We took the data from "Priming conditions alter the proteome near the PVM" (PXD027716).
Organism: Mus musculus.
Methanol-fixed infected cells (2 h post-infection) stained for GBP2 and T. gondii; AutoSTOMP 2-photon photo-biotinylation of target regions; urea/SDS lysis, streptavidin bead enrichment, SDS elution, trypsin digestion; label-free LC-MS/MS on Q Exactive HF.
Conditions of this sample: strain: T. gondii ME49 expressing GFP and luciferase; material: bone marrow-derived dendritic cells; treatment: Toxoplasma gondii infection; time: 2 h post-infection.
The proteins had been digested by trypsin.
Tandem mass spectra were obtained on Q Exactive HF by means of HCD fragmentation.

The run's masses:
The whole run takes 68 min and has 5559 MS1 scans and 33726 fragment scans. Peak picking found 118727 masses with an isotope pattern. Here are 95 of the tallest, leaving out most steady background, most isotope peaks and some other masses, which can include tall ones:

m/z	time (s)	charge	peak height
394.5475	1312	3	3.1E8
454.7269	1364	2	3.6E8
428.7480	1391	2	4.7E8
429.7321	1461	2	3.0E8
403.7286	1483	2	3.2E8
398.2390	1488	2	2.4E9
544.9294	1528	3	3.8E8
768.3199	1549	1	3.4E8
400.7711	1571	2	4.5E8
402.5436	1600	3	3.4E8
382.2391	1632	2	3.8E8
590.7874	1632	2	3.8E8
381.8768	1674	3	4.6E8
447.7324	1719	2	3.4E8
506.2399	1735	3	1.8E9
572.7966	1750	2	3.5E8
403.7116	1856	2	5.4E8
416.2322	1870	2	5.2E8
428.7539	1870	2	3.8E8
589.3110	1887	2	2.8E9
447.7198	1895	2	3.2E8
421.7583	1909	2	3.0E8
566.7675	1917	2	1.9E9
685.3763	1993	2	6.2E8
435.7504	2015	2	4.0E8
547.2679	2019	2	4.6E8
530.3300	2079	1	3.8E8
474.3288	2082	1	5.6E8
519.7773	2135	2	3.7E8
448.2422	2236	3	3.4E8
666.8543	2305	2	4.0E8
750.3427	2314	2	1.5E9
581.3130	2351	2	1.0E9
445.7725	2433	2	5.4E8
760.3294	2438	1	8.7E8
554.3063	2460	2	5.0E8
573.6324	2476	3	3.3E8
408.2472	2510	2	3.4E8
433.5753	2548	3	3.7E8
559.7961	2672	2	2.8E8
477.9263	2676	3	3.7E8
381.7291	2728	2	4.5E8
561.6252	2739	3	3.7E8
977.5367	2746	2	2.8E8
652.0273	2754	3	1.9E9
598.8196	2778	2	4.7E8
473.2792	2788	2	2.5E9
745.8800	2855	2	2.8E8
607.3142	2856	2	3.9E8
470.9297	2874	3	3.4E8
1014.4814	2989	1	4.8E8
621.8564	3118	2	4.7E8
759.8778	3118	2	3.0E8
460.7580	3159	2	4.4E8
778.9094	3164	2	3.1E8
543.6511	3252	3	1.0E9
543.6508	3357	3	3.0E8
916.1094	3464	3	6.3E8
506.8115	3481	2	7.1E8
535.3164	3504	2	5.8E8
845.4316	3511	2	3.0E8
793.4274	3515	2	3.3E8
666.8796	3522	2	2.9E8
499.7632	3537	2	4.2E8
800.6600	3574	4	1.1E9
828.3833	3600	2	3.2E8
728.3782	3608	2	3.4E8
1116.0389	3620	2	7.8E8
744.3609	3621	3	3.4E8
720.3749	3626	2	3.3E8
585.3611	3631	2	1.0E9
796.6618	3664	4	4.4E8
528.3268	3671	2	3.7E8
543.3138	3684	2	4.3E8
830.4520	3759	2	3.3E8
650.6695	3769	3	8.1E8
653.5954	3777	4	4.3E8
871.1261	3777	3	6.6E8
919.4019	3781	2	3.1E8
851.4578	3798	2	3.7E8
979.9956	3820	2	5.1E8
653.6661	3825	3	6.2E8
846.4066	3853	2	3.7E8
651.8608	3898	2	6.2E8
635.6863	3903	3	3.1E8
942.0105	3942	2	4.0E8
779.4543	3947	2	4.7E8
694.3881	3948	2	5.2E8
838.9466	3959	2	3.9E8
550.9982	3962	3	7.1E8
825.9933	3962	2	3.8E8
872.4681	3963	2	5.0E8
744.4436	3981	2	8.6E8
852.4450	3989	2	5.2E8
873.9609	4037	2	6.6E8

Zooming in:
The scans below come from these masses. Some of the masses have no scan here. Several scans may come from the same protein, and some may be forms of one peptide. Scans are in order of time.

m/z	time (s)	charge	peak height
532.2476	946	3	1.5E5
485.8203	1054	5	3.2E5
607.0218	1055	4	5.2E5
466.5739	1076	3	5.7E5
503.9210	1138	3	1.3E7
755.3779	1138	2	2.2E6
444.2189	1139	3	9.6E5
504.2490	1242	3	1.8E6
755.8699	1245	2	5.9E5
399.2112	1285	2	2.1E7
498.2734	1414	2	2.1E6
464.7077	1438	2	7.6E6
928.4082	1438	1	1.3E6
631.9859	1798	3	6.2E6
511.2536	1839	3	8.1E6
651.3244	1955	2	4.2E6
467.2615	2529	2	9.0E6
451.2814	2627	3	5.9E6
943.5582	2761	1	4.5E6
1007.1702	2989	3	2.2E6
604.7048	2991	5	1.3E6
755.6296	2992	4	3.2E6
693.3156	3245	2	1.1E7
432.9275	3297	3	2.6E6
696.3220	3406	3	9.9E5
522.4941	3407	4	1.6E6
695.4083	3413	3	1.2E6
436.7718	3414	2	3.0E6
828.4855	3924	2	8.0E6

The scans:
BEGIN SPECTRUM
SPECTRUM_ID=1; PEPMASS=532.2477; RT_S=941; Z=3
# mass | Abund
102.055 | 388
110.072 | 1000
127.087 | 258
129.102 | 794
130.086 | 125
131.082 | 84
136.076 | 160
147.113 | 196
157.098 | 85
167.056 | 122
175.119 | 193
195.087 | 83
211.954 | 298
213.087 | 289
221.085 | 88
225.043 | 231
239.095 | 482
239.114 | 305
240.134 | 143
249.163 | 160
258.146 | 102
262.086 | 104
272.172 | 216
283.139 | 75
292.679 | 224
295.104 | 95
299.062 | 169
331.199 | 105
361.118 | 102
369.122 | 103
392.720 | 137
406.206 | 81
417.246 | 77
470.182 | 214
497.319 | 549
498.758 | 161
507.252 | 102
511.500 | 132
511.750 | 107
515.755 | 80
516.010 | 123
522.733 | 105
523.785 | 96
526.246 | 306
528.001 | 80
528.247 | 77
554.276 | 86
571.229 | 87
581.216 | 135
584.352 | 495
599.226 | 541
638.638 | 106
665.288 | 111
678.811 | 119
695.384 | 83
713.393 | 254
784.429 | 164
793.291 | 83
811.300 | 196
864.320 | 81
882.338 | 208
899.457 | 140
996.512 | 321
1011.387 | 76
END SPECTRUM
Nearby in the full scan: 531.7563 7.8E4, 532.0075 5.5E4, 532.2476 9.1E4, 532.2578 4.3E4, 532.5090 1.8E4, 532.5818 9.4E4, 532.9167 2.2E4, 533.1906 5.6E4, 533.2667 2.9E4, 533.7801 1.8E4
Marked peaks:
| m/z | ion |
|---|---|
| 175.119 | y1 +R |
| 272.172 | y2 +P |
| 497.319 | y4 +PK |
| 249.163 | y4++ |
| 584.352 | y5 +S |
| 292.679 | y5++ |
| 713.393 | y6 +E |
| 784.429 | y7 +A |
| 392.720 | y7++ |
| 899.457 | y8 +D |
| 996.512 | y9 +P |
| 498.758 | y9++ |
| 678.811 | y12++ +C(+57.02)AE |
| 239.114 | b2 +HT |
| 470.182 | b4 +C(+57.02)A |
| 599.226 | b5 +E |
| 811.300 | b7 +PD |
| 882.338 | b8 +A |
| 1011.387 | b9 +E |
| 695.384 | y6-H2O |
| 554.276 | y10-H2O++ |
| 581.216 | b5-H2O |
| 793.291 | b7-H2O |
| 571.229 | a5 |
| 526.246 | precursor-H2O+++ |
| 213.087 | internal PD |
| 262.086 | internal TC(+57.02) |
| 361.118 | internal C(+57.02)AE |
| 102.055 | imm(E) |
| 110.072 | imm(H) |
Top candidate: HTC(+57.02)AEPDAESPKPR
Match confidence: 0.99
From: Type II inositol 1,4,5-trisphosphate 5-phosphatase (Inpp5b, Q8K337)

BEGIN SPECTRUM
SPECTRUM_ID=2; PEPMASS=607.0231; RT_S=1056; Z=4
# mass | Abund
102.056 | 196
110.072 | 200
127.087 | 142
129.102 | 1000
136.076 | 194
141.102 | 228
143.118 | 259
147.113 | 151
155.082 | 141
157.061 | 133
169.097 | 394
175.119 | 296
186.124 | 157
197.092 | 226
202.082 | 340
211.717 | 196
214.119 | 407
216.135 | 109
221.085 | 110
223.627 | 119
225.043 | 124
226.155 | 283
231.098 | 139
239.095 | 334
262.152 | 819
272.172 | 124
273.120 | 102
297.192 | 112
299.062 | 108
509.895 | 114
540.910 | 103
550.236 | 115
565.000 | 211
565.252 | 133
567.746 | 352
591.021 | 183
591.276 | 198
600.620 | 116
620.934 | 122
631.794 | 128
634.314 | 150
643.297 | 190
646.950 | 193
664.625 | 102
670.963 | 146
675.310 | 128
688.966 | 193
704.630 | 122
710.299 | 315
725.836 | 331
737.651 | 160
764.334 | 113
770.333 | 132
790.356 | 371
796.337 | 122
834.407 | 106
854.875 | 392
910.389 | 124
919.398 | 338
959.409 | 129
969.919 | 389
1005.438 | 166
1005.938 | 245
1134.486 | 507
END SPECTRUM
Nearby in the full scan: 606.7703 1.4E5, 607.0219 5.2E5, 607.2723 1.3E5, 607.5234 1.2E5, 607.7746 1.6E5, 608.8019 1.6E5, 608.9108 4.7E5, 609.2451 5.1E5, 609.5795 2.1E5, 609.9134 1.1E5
Marked peaks:
| m/z | ion |
|---|---|
| 175.119 | y1 +R |
| 223.627 | y3++ +DR |
| 796.337 | y15++ |
| 550.236 | y16+++ +G |
| 710.299 | y22+++ |
| 565.000 | y23++++ +K |
| 169.097 | b2 +AP |
| 297.192 | b3 +K |
| 834.407 | b10 |
| 764.334 | y6-NH3 |
| 141.102 | a2 |
| 591.021 | precursor-CH4SO++++ |
| 110.072 | imm(H) |
| 136.076 | imm(Y) |
| 565.252 | y23++++ isotope |
| 591.276 | precursor-CH4SO++++ isotope |
Top candidate: APKPDGPGGGPGGSHM(+15.99)GGNYGDDRR
Match confidence: 0.90
Other possibilities: VNSNATEEETSKPC(+57.02)AGDKEDSR via the M+1 peak (0.05)
More than one peptide fits the precursor and some of the fragments.
From: RNA-binding protein FUS (Fus, P56959)

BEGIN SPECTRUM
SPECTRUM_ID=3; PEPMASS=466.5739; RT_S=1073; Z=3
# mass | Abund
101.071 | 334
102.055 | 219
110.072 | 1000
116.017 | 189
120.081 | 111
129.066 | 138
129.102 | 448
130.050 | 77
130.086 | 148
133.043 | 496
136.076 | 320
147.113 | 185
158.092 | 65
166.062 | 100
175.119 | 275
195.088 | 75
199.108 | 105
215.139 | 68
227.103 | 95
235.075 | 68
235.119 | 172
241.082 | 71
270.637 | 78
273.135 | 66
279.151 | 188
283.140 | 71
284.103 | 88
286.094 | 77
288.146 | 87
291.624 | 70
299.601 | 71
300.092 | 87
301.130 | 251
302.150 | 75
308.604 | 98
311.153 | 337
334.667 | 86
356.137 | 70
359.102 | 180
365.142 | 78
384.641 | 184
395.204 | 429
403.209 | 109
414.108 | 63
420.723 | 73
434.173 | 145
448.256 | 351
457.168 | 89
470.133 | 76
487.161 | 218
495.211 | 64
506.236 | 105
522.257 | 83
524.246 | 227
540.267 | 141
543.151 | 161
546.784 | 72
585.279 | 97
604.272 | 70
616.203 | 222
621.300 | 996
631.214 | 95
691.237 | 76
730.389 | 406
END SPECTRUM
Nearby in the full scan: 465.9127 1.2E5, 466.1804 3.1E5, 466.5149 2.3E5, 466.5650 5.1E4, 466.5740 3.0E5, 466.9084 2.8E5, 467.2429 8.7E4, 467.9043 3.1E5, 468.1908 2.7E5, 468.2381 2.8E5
Marked peaks:
| m/z | ion |
|---|---|
| 147.113 | y1 +K |
| 448.256 | y4 +PGF |
| 730.389 | y7 +PGQ |
| 546.784 | y10++ +PHQ |
| 235.119 | b2 +HP |
| 403.209 | b4 +AP |
| 540.267 | b5 +H |
| 270.637 | b5++ |
| 334.667 | b6++ +Q |
| 129.102 | y1-H2O |
| 130.086 | y1-NH3 |
| 288.146 | b3-H2O |
| 522.257 | b5-H2O |
| 283.140 | internal QPG |
| 302.150 | internal PGF |
| 101.071 | imm(Q) |
| 110.072 | imm(H) |
| 120.081 | imm(F) |
Top candidate: HPAPHQPGQPGFK
Match confidence: 0.99
From: Transducin-like enhancer protein 3 (Tle3, Q08122)

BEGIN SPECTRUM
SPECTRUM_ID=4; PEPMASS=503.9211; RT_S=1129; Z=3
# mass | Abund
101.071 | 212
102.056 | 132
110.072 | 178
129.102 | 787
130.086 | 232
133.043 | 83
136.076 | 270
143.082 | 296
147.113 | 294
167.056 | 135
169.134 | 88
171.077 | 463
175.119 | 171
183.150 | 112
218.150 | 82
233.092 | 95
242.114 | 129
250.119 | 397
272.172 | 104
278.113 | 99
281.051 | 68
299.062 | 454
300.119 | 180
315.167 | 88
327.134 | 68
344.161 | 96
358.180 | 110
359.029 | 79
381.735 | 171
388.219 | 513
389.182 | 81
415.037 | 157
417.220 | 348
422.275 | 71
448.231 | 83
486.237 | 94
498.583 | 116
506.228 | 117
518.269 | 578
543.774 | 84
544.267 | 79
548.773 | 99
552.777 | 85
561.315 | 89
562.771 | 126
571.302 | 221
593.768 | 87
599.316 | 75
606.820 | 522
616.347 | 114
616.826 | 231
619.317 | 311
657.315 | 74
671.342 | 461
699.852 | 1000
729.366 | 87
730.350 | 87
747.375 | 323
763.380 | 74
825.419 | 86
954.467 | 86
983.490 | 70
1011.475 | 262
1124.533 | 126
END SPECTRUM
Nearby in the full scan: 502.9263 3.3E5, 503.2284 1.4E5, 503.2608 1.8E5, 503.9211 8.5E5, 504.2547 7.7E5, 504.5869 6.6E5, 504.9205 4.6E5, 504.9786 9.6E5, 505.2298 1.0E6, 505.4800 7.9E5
Marked peaks:
| m/z | ion |
|---|---|
| 175.119 | y1 +R |
| 417.220 | y4 +GNA |
| 518.269 | y5 +T |
| 619.317 | y6 +T |
| 747.375 | y7 +Q |
| 552.777 | y10++ +PIM(+15.99) |
| 616.826 | y11++ +K |
| 278.113 | b2 +NY |
| 616.347 | b5 +KPI |
| 763.380 | b6 +M(+15.99) |
| 729.366 | y7-H2O |
| 730.350 | y7-NH3 |
| 543.774 | y10-H2O++ |
| 544.267 | y10-NH3++ |
| 389.182 | b3-NH3 |
| 486.237 | b4-NH3 |
| 599.316 | b5-NH3 |
| 250.119 | a2 |
| 358.180 | internal PIM(+15.99) |
| 101.071 | imm(Q) |
| 136.076 | imm(Y) |
Top candidate: NYKPIM(+15.99)QTTGNAR
Match confidence: 0.99
From: Neutral cholesterol ester hydrolase 1 (Nceh1, Q8BLF1)

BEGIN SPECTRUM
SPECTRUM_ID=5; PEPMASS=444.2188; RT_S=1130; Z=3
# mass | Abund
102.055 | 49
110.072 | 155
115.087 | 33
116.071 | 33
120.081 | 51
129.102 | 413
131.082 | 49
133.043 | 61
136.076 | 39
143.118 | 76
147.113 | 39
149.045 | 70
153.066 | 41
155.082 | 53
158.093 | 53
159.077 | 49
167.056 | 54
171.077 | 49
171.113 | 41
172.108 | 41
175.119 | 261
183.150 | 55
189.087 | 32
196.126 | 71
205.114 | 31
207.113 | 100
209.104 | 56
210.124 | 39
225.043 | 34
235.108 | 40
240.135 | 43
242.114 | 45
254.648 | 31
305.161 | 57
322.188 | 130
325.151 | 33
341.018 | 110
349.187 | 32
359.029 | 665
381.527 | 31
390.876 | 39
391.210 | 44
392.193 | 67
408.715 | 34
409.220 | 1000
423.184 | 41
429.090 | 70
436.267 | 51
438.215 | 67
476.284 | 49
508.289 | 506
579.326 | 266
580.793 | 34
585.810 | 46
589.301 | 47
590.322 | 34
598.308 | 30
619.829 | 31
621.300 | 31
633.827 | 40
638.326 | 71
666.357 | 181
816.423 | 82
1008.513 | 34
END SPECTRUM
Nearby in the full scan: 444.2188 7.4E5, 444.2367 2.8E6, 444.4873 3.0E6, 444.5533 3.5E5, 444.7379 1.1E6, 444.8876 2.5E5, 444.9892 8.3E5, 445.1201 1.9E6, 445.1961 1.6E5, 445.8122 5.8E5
Marked peaks:
| m/z | ion |
|---|---|
| 175.119 | y1 +R |
| 476.284 | y4 +SLT |
| 590.322 | y5 +N |
| 816.423 | y7 +PE |
| 408.715 | y7++ |
| 585.810 | y10++ +PEK |
| 390.876 | y10+++ |
| 158.093 | y1-NH3 |
| 133.043 | a1 |
| 438.215 | precursor-H2O+++ |
| 102.055 | imm(E) |
| 391.210 | y10+++ isotope |
Top candidate: C(+57.02)PEKPENSLTR
Match confidence: 0.90
From: Type II inositol 1,4,5-trisphosphate 5-phosphatase (Inpp5b, Q8K337)
Likely also present: KVAHSDKPGSTSAVSFR, 4+, precursor 444.24. Ions: y2 322.188, y3 409.220, b4 436.267, y4 508.289, y5 579.326, b6 638.326, y6 666.357, y10 1008.513

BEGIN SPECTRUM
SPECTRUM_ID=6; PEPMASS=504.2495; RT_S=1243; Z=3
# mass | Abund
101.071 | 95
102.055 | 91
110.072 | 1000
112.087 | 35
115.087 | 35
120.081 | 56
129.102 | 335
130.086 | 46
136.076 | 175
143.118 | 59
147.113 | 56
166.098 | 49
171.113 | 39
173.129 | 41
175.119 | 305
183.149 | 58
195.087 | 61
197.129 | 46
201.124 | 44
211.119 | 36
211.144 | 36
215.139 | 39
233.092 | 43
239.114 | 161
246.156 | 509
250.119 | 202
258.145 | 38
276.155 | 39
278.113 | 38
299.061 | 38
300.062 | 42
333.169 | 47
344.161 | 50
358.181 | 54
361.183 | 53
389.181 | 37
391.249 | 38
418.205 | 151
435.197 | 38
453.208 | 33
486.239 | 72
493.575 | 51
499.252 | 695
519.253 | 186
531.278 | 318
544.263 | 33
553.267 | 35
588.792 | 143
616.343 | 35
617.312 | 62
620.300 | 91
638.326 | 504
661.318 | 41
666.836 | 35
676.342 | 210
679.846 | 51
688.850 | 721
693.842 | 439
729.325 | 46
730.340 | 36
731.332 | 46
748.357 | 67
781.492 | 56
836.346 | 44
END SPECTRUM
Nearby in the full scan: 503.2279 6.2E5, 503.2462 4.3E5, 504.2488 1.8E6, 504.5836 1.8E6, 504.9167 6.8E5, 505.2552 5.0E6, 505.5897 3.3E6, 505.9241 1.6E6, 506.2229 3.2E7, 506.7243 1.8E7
Against scan 4, the neutral mass is about 0.99 Da heavier. The peaks in common include scan 4's b2, b5 and y1. Shifted by that mass, divided by the ion's charge: scan 4's y4 to 418.205, y5 to 519.253, y6 to 620.300, y7 to 748.357, y10++ to 553.267.
Marked peaks:
| m/z | ion |
|---|---|
| 175.119 | y1 +R |
| 246.156 | y2 +A |
| 361.183 | y3 +N(+0.98) |
| 418.205 | y4 +G |
| 519.253 | y5 +T |
| 620.300 | y6 +T |
| 748.357 | y7 +Q |
| 553.267 | y10++ +PIM(+15.99) |
| 617.312 | y11++ +K |
| 278.113 | b2 +NY |
| 616.343 | b5 +KPI |
| 731.332 | y7-NH3 |
| 544.263 | y10-H2O++ |
| 389.181 | b3-NH3 |
| 486.239 | b4-NH3 |
| 250.119 | a2 |
| 358.181 | internal PIM(+15.99) |
| 101.071 | imm(Q) |
| 112.087 | imm(R-NH3) |
| 136.076 | imm(Y) |
Top candidate: NYKPIM(+15.99)QTTGN(+0.98)AR
Match confidence: 0.99
From: Neutral cholesterol ester hydrolase 1 (Nceh1, Q8BLF1)

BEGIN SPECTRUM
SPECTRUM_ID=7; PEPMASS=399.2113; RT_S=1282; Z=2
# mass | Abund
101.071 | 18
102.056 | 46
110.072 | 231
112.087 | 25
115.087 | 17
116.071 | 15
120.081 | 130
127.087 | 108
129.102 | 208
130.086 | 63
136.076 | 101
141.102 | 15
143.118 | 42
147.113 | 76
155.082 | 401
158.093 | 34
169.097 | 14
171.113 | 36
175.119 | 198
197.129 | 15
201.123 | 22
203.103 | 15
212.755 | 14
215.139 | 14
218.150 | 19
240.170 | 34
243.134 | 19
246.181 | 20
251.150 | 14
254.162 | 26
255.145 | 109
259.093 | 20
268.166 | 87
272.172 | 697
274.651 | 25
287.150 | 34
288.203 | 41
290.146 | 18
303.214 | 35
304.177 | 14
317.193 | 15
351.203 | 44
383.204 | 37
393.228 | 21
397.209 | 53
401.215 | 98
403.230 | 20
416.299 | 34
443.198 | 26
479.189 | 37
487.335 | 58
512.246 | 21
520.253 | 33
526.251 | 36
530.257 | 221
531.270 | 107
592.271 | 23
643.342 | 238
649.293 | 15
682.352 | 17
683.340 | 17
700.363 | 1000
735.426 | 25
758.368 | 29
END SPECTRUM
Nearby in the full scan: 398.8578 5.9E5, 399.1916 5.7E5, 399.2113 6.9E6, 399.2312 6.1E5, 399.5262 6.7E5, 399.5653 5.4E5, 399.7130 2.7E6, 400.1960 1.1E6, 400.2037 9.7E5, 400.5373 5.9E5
Marked peaks:
| m/z | ion |
|---|---|
| 175.119 | y1 +R |
| 272.172 | y2 +P |
| 401.215 | y3 +E |
| 530.257 | y4 +E |
| 643.342 | y5 +L |
| 700.363 | y6 +G |
| 155.082 | b2 +PG |
| 268.166 | b3 +L |
| 397.209 | b4 +E |
| 526.251 | b5 +E |
| 158.093 | y1-NH3 |
| 254.162 | y2-H2O |
| 255.145 | y2-NH3 |
| 383.204 | y3-H2O |
| 512.246 | y4-H2O |
| 682.352 | y6-H2O |
| 683.340 | y6-NH3 |
| 127.087 | a2 |
| 240.170 | a3 |
| 143.118 | internal GL-CO |
| 171.113 | internal GL |
| 215.139 | internal LE-CO |
| 243.134 | internal LE |
| 259.093 | internal EE |
| 102.056 | imm(E) |
| 112.087 | imm(R-NH3) |
Top candidate: PGLEEPR
Match confidence: 0.90

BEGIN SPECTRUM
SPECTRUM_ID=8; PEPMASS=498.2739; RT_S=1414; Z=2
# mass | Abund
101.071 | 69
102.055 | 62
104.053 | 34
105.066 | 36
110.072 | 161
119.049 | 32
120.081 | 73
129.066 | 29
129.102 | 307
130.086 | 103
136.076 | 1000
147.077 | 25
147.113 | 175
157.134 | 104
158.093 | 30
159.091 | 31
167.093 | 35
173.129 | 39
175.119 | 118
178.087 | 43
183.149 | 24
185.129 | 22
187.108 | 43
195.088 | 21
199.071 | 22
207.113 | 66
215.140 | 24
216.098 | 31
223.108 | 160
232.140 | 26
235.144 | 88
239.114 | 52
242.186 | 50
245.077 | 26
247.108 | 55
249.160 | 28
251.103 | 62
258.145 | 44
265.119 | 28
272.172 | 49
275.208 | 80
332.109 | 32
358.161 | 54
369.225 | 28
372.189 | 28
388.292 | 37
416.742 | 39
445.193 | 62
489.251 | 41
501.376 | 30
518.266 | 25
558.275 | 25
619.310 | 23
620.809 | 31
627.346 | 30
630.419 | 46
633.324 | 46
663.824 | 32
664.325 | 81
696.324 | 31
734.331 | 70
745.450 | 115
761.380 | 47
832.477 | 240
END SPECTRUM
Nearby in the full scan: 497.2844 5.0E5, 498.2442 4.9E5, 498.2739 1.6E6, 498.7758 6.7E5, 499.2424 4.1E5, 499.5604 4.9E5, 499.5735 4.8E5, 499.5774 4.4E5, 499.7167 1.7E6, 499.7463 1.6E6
Marked peaks:
| m/z | ion |
|---|---|
| 147.113 | y1 +K |
| 275.208 | y2 +K |
| 388.292 | y3 +L |
| 501.376 | y4 +L |
| 630.419 | y5 +E |
| 745.450 | y6 +D |
| 832.477 | y7 +S |
| 416.742 | y7++ |
| 251.103 | b2 +YS |
| 129.102 | y1-H2O |
| 130.086 | y1-NH3 |
| 223.108 | a2 |
| 242.186 | internal LK |
| 245.077 | internal DE |
| 332.109 | internal SDE |
| 358.161 | internal DEL |
| 445.193 | internal SDEL |
| 102.055 | imm(E) |
| 136.076 | imm(Y) |
Top candidate: YSDELLKK
Match confidence: 0.99
From: Queuosine 5'-phosphate N-glycosylase/hydrolase (QNG1, G3X8U3)

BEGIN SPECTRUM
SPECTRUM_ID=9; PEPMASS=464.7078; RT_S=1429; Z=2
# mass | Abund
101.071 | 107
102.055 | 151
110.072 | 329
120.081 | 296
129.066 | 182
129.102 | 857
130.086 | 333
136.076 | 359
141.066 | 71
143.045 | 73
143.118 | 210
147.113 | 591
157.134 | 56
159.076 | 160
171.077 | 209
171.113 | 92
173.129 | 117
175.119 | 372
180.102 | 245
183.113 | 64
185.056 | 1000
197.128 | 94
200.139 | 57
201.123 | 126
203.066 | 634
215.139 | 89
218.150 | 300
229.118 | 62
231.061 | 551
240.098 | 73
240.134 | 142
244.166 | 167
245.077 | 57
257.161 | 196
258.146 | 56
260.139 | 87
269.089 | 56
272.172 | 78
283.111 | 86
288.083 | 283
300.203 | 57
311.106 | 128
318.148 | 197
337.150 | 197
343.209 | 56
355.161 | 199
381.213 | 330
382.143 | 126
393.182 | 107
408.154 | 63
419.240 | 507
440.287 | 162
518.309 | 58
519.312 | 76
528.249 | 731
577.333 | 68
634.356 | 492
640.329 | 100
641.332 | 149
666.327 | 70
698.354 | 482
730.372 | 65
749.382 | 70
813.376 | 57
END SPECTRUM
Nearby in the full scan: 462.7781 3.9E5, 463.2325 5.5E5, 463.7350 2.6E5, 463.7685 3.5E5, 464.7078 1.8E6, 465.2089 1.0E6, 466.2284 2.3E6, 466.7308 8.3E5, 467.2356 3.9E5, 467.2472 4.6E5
Marked peaks:
| m/z | ion |
|---|---|
| 147.113 | y1 +K |
| 218.150 | y2 +A |
| 381.213 | y3 +Y |
| 528.249 | y4 +M(+15.99) |
| 641.332 | y5 +I |
| 698.354 | y6 +G |
| 813.376 | y7 +D |
| 231.061 | b2 +DD |
| 288.083 | b3 +G |
| 129.102 | y1-H2O |
| 130.086 | y1-NH3 |
| 200.139 | y2-H2O |
| 201.123 | y2-NH3 |
| 577.333 | y5-CH4SO |
| 634.356 | y6-CH4SO |
| 749.382 | y7-CH4SO |
| 203.066 | a2 |
| 318.148 | internal GIM(+15.99) |
| 382.143 | internal M(+15.99)YA |
| 136.076 | imm(Y) |
Top candidate: DDGIM(+15.99)YAK
Match confidence: 0.99
From: Neutral cholesterol ester hydrolase 1 (Nceh1, Q8BLF1)

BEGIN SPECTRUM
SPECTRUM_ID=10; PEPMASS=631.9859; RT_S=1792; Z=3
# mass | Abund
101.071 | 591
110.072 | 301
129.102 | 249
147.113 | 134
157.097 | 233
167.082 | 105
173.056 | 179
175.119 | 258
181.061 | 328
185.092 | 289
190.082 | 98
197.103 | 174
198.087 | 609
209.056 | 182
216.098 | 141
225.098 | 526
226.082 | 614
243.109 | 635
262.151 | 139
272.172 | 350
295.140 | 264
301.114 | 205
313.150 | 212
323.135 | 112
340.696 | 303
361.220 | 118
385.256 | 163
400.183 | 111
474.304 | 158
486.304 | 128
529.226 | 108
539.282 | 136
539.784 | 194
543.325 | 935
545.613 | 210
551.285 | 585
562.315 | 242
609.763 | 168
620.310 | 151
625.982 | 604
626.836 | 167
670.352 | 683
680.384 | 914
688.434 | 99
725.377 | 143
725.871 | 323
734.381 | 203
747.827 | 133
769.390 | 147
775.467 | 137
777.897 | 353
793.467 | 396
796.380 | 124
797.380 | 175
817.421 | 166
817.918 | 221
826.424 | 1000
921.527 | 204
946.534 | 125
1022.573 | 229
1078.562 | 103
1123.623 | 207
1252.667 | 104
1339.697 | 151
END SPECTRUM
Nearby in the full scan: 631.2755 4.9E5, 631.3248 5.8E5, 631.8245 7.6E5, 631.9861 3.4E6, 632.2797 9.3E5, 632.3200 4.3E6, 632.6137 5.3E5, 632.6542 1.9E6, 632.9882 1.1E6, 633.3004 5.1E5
Marked peaks: none
Top candidate: none found

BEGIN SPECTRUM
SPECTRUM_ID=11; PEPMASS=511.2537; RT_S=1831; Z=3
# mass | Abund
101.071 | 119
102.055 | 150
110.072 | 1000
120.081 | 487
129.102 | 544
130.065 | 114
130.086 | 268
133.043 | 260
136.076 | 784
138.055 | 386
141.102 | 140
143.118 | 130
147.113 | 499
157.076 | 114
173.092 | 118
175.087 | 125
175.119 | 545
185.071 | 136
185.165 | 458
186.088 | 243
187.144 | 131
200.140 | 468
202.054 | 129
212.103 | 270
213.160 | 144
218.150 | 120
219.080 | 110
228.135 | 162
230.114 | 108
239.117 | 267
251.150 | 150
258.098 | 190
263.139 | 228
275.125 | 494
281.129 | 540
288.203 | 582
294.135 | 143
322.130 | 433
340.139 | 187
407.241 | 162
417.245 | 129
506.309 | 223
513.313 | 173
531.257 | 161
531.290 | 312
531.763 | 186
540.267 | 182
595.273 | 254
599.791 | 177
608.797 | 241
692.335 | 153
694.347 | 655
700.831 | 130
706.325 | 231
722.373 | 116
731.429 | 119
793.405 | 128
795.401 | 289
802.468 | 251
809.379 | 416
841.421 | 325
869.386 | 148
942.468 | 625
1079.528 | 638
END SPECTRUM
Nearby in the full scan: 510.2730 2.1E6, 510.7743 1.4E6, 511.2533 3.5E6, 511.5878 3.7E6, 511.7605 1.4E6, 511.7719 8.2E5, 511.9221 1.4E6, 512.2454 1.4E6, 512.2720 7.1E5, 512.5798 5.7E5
Marked peaks: none
Top candidate: no peptide assigned

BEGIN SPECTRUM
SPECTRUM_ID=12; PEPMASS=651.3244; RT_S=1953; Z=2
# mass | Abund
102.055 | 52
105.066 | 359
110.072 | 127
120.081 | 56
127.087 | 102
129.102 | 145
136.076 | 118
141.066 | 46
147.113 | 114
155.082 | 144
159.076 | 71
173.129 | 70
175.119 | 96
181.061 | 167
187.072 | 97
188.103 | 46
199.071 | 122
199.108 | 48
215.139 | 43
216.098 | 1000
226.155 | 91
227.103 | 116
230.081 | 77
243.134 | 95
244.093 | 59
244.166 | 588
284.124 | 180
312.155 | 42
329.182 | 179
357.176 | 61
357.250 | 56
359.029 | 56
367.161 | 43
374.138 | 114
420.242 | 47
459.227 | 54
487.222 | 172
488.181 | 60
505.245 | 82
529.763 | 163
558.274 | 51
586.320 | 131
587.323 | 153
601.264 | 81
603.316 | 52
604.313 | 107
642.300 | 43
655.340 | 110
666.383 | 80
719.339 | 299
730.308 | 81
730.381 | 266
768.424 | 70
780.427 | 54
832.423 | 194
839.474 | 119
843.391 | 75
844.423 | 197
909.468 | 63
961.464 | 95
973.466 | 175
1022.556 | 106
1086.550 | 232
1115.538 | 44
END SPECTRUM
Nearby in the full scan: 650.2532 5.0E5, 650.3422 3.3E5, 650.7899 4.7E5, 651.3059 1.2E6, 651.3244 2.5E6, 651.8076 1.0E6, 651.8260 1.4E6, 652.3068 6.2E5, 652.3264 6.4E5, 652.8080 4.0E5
Marked peaks:
| m/z | ion |
|---|---|
| 147.113 | y1 +K |
| 244.166 | y2 +P |
| 357.250 | y3 +I |
| 730.381 | y6 +PM(+15.99)E |
| 844.423 | y7 +N |
| 973.466 | y8 +E |
| 1086.550 | y9 +L |
| 216.098 | b2 +SQ |
| 329.182 | b3 +L |
| 129.102 | y1-H2O |
| 226.155 | y2-H2O |
| 666.383 | y6-CH4SO |
| 357.176 | y6-NH3++ |
| 780.427 | y7-CH4SO |
| 909.468 | y8-CH4SO |
| 1022.556 | y9-CH4SO |
| 199.071 | b2-NH3 |
| 312.155 | b3-NH3 |
| 188.103 | a2 |
| 374.138 | internal PM(+15.99)E |
| 487.222 | internal PM(+15.99)EI |
| 488.181 | internal ENPM(+15.99) |
| 102.055 | imm(E) |
Top candidate: SQLENPM(+15.99)EIPK
Match confidence: 0.99
From: Type II inositol 1,4,5-trisphosphate 5-phosphatase (Inpp5b, Q8K337)
Likely also present: GEGPELDVNM(+15.99)PK, 2+, precursor 651.31. Ions: b2 187.072, b3 244.093, y4 505.245, y5 604.313, y6 719.339, y7 832.423, y8 961.464, y10 1115.538

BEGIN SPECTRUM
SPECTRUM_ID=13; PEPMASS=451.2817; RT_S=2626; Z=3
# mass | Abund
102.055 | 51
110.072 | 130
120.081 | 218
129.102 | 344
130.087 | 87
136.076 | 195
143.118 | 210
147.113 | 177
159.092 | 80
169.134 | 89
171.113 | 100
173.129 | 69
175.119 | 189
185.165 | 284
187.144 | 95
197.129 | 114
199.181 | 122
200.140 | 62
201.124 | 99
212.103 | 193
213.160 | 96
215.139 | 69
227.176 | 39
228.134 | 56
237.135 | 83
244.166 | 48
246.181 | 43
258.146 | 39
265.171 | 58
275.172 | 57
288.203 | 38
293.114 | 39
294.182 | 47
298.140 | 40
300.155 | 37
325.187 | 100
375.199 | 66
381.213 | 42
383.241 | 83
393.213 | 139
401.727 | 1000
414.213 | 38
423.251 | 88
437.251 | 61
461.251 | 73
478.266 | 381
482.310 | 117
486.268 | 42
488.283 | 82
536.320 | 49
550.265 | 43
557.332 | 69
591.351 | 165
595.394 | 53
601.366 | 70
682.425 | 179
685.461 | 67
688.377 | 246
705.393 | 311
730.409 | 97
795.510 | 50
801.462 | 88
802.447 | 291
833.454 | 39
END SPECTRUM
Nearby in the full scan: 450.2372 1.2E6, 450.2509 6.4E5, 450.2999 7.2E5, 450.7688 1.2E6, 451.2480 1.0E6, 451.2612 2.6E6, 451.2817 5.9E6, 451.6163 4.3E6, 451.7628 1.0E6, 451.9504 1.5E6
Marked peaks:
| m/z | ion |
|---|---|
| 147.113 | y1 +K |
| 246.181 | y2 +V |
| 383.241 | y3 +H |
| 482.310 | y4 +V |
| 595.394 | y5 +I |
| 682.425 | y6 +S |
| 795.510 | y7 +L |
| 557.332 | b5 |
| 129.102 | y1-H2O |
| 130.087 | y1-NH3 |
| 110.072 | imm(H) |
Top candidate: LKDSILSIVHVK
Match confidence: 0.90
From: C-Jun-amino-terminal kinase-interacting protein 4 (Spag9, Q58A65)
Likely also present: GLEILAER, 2+, precursor 450.76. Ions: b2 171.113, y1 175.119, b3 300.155, y3 375.199, y4 488.283, y5 601.366, y6 730.409

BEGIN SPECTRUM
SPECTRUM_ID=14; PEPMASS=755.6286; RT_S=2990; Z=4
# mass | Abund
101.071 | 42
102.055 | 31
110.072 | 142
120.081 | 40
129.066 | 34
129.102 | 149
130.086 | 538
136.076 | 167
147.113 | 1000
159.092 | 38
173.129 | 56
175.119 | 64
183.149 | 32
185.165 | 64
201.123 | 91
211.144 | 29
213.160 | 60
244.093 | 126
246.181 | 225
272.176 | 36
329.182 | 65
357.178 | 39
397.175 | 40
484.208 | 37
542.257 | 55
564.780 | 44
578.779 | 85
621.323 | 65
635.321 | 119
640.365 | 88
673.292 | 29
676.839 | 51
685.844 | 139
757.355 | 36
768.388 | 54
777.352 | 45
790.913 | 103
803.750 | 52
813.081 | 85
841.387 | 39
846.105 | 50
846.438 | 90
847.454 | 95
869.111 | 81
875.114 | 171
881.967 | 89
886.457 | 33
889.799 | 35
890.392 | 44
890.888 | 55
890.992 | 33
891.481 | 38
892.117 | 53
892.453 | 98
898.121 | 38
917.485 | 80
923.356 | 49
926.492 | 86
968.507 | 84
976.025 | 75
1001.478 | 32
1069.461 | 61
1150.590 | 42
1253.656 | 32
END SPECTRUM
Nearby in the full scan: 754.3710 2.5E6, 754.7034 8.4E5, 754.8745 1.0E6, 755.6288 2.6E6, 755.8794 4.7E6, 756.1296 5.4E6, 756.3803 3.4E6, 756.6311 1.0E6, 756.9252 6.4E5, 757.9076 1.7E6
Marked peaks:
| m/z | ion |
|---|---|
| 147.113 | y1 +K |
| 246.181 | y2 +V |
| 397.175 | y3 +C(+47.98) |
| 484.208 | y4 +S |
| 777.352 | y7 +GHV |
| 1069.461 | y9 +YE |
| 129.066 | b2 +GA |
| 244.093 | b3 +D |
| 357.178 | b4 +I |
| 542.257 | b6 +NA |
| 578.779 | b11++ |
| 635.321 | b12++ +I |
| 685.844 | b13++ +T |
| 790.913 | b15++ +PL |
| 847.454 | b16++ +L |
| 926.492 | b18++ +SA |
| 976.025 | b19++ +V |
| 1150.590 | b22++ +YEG |
| 813.081 | b23+++ +H |
| 846.105 | b24+++ +V |
| 875.114 | b25+++ +S |
| 129.102 | y1-H2O |
| 130.086 | y1-NH3 |
| 1001.478 | b10-H2O |
| 676.839 | b13-H2O++ |
| 881.967 | b17-H2O++ |
| 917.485 | b18-H2O++ |
| 101.071 | a2 |
| 329.182 | a4 |
| 173.129 | internal LS-CO |
| 183.149 | internal PL-CO |
| 201.123 | internal LS |
| 211.144 | internal PL |
| 102.055 | imm(E) |
| 110.072 | imm(H) |
| 136.076 | imm(Y) |
| 846.438 | b24+++ isotope |
Top candidate: GADINAPDKHHITPLLSAVYEGHVSC(+47.98)VK
Match confidence: 0.90
From: Myotrophin (Mtpn, P62774)

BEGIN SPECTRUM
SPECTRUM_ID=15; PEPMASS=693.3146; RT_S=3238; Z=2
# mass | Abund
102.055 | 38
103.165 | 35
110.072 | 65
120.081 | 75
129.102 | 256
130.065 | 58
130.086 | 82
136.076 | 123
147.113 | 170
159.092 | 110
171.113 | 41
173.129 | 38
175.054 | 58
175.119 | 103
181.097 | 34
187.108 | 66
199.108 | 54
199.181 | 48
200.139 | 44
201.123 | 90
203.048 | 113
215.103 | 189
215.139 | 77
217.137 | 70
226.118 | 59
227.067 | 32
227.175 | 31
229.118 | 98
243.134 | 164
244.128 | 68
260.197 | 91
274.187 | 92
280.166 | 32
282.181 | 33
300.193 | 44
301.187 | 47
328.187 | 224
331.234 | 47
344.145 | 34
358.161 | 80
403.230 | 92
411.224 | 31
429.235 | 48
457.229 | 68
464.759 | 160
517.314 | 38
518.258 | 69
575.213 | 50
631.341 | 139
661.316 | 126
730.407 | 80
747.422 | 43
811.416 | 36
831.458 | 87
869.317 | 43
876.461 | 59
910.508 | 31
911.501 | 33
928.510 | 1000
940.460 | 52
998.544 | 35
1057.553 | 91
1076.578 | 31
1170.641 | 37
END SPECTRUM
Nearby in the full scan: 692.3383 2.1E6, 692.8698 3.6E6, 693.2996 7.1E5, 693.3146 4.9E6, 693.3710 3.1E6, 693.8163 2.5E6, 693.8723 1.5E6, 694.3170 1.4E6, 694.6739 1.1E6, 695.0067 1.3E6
Marked peaks:
| m/z | ion |
|---|---|
| 147.113 | y1 +K |
| 260.197 | y2 +L |
| 331.234 | y3 +A |
| 517.314 | y4 +W |
| 811.416 | y6 +FM(+15.99) |
| 940.460 | y7 +E |
| 203.048 | b1 +(+42.01)-C(+57.02) |
| 575.213 | b4 +DKE |
| 869.317 | b6 +FM(+15.99) |
| 129.102 | y1-H2O |
| 130.086 | y1-NH3 |
| 747.422 | y6-CH4SO |
| 876.461 | y7-CH4SO |
| 175.054 | a1 |
| 661.316 | precursor-CH4SO++ |
| 102.055 | imm(E) |
| 120.081 | imm(F) |
| 159.092 | imm(W) |
Top candidate: (+42.01)-C(+57.02)DKEFM(+15.99)WALK
Match confidence: 0.99
From: Myotrophin (Mtpn, P62774)

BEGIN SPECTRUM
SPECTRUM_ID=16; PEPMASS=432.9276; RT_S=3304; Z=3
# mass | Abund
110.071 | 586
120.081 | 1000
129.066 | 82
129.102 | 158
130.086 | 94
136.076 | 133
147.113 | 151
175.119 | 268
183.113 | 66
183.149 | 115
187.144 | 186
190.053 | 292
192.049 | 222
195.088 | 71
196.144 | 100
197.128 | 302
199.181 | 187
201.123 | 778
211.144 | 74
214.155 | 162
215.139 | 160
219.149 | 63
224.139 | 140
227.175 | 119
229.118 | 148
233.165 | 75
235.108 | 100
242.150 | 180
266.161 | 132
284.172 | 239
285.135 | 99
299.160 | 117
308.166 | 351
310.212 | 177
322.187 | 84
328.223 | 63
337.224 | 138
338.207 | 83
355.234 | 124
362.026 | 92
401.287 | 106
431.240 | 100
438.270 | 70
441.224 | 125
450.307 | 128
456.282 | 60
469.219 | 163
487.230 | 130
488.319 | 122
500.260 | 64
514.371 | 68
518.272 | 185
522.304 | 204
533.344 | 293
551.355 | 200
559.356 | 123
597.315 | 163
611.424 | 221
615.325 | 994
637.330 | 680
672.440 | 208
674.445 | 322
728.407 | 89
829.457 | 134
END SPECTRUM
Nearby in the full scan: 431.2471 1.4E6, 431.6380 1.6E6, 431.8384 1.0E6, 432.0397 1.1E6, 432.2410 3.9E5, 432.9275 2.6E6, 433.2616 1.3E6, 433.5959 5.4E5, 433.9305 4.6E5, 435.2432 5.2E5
Marked peaks:
| m/z | ion |
|---|---|
| 147.113 | y1 +K |
| 284.172 | y2 +H |
| 431.240 | y3 +F |
| 518.272 | y4 +S |
| 615.325 | y5 +P |
| 308.166 | y5++ |
| 728.407 | y6 +L |
| 829.457 | y7 +T |
| 242.150 | b2 +QI |
| 355.234 | b3 +I |
| 129.102 | y1-H2O |
| 130.086 | y1-NH3 |
| 266.161 | y2-H2O |
| 500.260 | y4-H2O |
| 597.315 | y5-H2O |
| 299.160 | y5-H2O++ |
| 224.139 | b2-H2O |
| 337.224 | b3-H2O |
| 338.207 | b3-NH3 |
| 450.307 | b4-H2O |
| 551.355 | b5-H2O |
| 214.155 | a2 |
| 183.149 | internal LP-CO |
| 187.144 | internal LT-CO |
| 197.128 | internal LT-H2O |
| 199.181 | internal II-CO |
| 211.144 | internal LP |
| 215.139 | internal LT |
| 227.175 | internal II |
| 235.108 | internal SF |
| 285.135 | internal FH |
| 310.212 | internal ILT-H2O |
| 328.223 | internal ILT |
| 469.219 | internal PSFH |
| 110.071 | imm(H) |
| 120.081 | imm(F) |
Top candidate: QIILTLPSFHK
Match confidence: 0.99
From: Type II inositol 1,4,5-trisphosphate 5-phosphatase (Inpp5b, Q8K337)

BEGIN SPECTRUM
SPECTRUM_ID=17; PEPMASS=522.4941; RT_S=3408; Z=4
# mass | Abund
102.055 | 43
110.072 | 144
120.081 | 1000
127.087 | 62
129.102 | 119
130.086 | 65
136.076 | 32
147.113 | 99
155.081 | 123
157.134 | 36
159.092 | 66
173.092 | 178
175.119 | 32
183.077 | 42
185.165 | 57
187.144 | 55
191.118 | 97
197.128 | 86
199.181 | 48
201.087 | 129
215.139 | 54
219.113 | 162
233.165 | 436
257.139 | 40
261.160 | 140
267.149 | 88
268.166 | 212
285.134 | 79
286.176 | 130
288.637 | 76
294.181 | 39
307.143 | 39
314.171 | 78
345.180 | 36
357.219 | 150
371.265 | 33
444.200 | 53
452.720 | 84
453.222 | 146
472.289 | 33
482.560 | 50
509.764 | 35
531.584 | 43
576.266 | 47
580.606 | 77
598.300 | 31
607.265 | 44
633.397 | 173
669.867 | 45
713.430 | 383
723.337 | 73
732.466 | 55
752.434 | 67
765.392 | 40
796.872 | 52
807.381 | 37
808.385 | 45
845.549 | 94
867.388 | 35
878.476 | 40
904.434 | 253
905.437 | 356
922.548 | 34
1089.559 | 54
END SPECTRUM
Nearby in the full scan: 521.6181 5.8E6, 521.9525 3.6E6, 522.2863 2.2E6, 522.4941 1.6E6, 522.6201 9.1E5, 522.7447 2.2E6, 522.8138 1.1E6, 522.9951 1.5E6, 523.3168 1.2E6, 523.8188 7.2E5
Marked peaks:
| m/z | ion |
|---|---|
| 147.113 | y1 +K |
| 294.181 | y2 +F |
| 867.388 | y6 |
| 723.337 | y11++ |
| 482.560 | y11+++ |
| 796.872 | y12++ +F |
| 531.584 | y12+++ |
| 580.606 | y13+++ +F |
| 201.087 | b2 +EA |
| 129.102 | y1-H2O |
| 130.086 | y1-NH3 |
| 183.077 | b2-H2O |
| 102.055 | a1 |
| 173.092 | a2 |
| 110.072 | imm(H) |
| 120.081 | imm(F) |
| 159.092 | imm(W) |
Top candidate: EAFFFHDTPKEEEWFK
Match confidence: 0.90
From: Type II inositol 1,4,5-trisphosphate 5-phosphatase (Inpp5b, Q8K337)
Likely also present: FIITALPSIYHC(+57.02)K, 3+, precursor 521.62. Ions: b2 261.160, y2 307.143, y3 444.200, y4 607.265, y6 807.381, y7 904.434

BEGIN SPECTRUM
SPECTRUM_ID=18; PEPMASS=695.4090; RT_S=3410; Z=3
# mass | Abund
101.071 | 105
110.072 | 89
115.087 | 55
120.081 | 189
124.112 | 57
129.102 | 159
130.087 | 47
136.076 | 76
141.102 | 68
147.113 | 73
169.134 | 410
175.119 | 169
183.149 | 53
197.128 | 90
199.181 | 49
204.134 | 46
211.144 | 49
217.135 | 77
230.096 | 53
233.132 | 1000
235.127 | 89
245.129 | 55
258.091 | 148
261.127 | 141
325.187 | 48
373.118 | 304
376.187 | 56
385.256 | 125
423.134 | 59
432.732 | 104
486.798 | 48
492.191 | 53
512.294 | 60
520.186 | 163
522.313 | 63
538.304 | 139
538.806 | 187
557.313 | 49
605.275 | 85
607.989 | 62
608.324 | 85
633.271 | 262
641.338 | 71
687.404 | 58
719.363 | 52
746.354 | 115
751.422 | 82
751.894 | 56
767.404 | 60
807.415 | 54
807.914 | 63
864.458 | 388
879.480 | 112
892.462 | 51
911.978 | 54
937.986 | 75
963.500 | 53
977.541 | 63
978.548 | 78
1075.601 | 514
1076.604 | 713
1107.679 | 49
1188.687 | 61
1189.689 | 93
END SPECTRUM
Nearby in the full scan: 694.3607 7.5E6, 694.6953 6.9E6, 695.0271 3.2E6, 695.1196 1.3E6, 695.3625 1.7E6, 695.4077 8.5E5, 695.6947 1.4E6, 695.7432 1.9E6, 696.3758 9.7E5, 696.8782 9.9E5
Marked peaks:
| m/z | ion |
|---|---|
| 175.119 | y1 +R |
| 767.404 | y6 |
| 864.458 | y7 +P |
| 432.732 | y7++ |
| 977.541 | y8 +L |
| 1076.604 | y9 +V |
| 538.806 | y9++ |
| 978.548 | y18++ |
| 1107.679 | b11 |
| 211.144 | b4-NH3++ |
| 101.071 | imm(Q) |
| 136.076 | imm(Y) |
Top candidate: KPVIPVVSSTVLPSTYQIR
Match confidence: 0.90
From: Phosphoinositide 3-kinase regulatory subunit 4 (Pik3r4, Q8VD65)
Likely also present: M(+15.99)IPC(+57.02)DFLIPVQTQHPIR, 3+, precursor 694.36. Ions: b2 261.127, y3 385.256, y4 522.313, y6 751.422, y7 879.480, y9 1075.601, y10 1188.687

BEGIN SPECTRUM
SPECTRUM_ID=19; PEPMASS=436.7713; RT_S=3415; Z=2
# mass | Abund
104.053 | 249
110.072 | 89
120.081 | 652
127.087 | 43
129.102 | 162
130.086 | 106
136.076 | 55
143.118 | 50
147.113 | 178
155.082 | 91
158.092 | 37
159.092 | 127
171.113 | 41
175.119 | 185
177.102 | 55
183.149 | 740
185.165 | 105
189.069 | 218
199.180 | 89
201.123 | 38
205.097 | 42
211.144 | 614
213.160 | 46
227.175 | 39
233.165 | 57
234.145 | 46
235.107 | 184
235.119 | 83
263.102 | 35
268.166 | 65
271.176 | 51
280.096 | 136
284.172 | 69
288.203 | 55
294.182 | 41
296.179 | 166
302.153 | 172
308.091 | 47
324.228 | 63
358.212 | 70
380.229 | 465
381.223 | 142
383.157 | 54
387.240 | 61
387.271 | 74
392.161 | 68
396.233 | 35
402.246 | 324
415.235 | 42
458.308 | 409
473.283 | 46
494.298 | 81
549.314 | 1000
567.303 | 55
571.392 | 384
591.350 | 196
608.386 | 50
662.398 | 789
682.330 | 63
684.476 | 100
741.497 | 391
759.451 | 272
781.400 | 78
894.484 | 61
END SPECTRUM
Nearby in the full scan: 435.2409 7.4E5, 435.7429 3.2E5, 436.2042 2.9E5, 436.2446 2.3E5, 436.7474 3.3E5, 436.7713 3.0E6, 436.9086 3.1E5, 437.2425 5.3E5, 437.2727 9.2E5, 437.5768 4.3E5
Marked peaks:
| m/z | ion |
|---|---|
| 175.119 | y1 +R |
| 402.246 | y4 +GLG |
| 549.314 | y5 +F |
| 662.398 | y6 +L |
| 759.451 | y7 +P |
| 380.229 | y7++ |
| 211.144 | b2 +LP |
| 324.228 | b3 +L |
| 158.092 | y1-NH3 |
| 183.149 | a2 |
| 143.118 | internal GL-CO |
| 171.113 | internal GL |
| 177.102 | internal FG-CO |
| 205.097 | internal FG |
| 358.212 | internal PLF |
| 120.081 | imm(F) |
Top candidate: LPLFGLGR
Match confidence: 0.90
From: Small ribosomal subunit protein mS34 (Mrps34, Q9JIK9)
Likely also present: MGLLAVLR, 2+, precursor 436.77. Ions: b2 189.069, y2 288.203, b3 302.153, y3 387.271, b4 415.235, y4 458.308, y5 571.392, y6 684.476, y7 741.497

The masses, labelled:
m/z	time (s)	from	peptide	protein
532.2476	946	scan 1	HTC(+57.02)AEPDAESPKPR	Inpp5b
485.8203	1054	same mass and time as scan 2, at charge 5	APKPDGPGGGPGGSHM(+15.99)GGNYGDDRR	Fus
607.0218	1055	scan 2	APKPDGPGGGPGGSHM(+15.99)GGNYGDDRR	Fus
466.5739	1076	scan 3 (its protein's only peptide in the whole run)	HPAPHQPGQPGFK	Tle3 (rests on one peptide)
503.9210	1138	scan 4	NYKPIM(+15.99)QTTGNAR	Nceh1
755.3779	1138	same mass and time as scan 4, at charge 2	NYKPIM(+15.99)QTTGNAR	Nceh1
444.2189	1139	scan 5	C(+57.02)PEKPENSLTR	Inpp5b
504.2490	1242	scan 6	NYKPIM(+15.99)QTTGN(+0.98)AR	Nceh1
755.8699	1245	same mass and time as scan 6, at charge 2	NYKPIM(+15.99)QTTGN(+0.98)AR	Nceh1
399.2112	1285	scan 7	PGLEEPR	-
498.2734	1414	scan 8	YSDELLKK	QNG1
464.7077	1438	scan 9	DDGIM(+15.99)YAK	Nceh1
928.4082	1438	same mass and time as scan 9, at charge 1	DDGIM(+15.99)YAK	Nceh1
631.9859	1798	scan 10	unknown	-
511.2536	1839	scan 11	unknown	-
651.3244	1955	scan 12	SQLENPM(+15.99)EIPK	Inpp5b
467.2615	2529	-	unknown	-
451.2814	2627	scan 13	LKDSILSIVHVK	Spag9
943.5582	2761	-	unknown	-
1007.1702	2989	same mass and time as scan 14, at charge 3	GADINAPDKHHITPLLSAVYEGHVSC(+47.98)VK	Mtpn
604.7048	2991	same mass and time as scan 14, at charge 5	GADINAPDKHHITPLLSAVYEGHVSC(+47.98)VK	Mtpn
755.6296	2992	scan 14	GADINAPDKHHITPLLSAVYEGHVSC(+47.98)VK	Mtpn
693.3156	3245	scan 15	(+42.01)-C(+57.02)DKEFM(+15.99)WALK	Mtpn
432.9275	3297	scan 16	QIILTLPSFHK	Inpp5b
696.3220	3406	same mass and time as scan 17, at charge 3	EAFFFHDTPKEEEWFK	Inpp5b
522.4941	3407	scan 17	EAFFFHDTPKEEEWFK	Inpp5b
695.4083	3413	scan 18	KPVIPVVSSTVLPSTYQIR	Pik3r4
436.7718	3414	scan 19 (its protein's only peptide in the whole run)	LPLFGLGR	Mrps34 (rests on one peptide)
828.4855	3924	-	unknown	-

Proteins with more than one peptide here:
- Scans 1, 5, 12, 16 and 17: 5 peptides of Type II inositol 1,4,5-trisphosphate 5-phosphatase (Inpp5b, Q8K337). These scans cover residues 147-160, 280-290, 389-404, 821-831 and 918-928 of its 993 residues.
- Scans 4, 6 and 9: 2 peptides of Neutral cholesterol ester hydrolase 1 (Nceh1, Q8BLF1). These scans cover residues 299-311 and 352-359 of its 408 residues.
- Scans 14 and 15: 2 peptides of Myotrophin (Mtpn, P62774). These scans cover residues 2-11 and 58-85 of its 118 residues.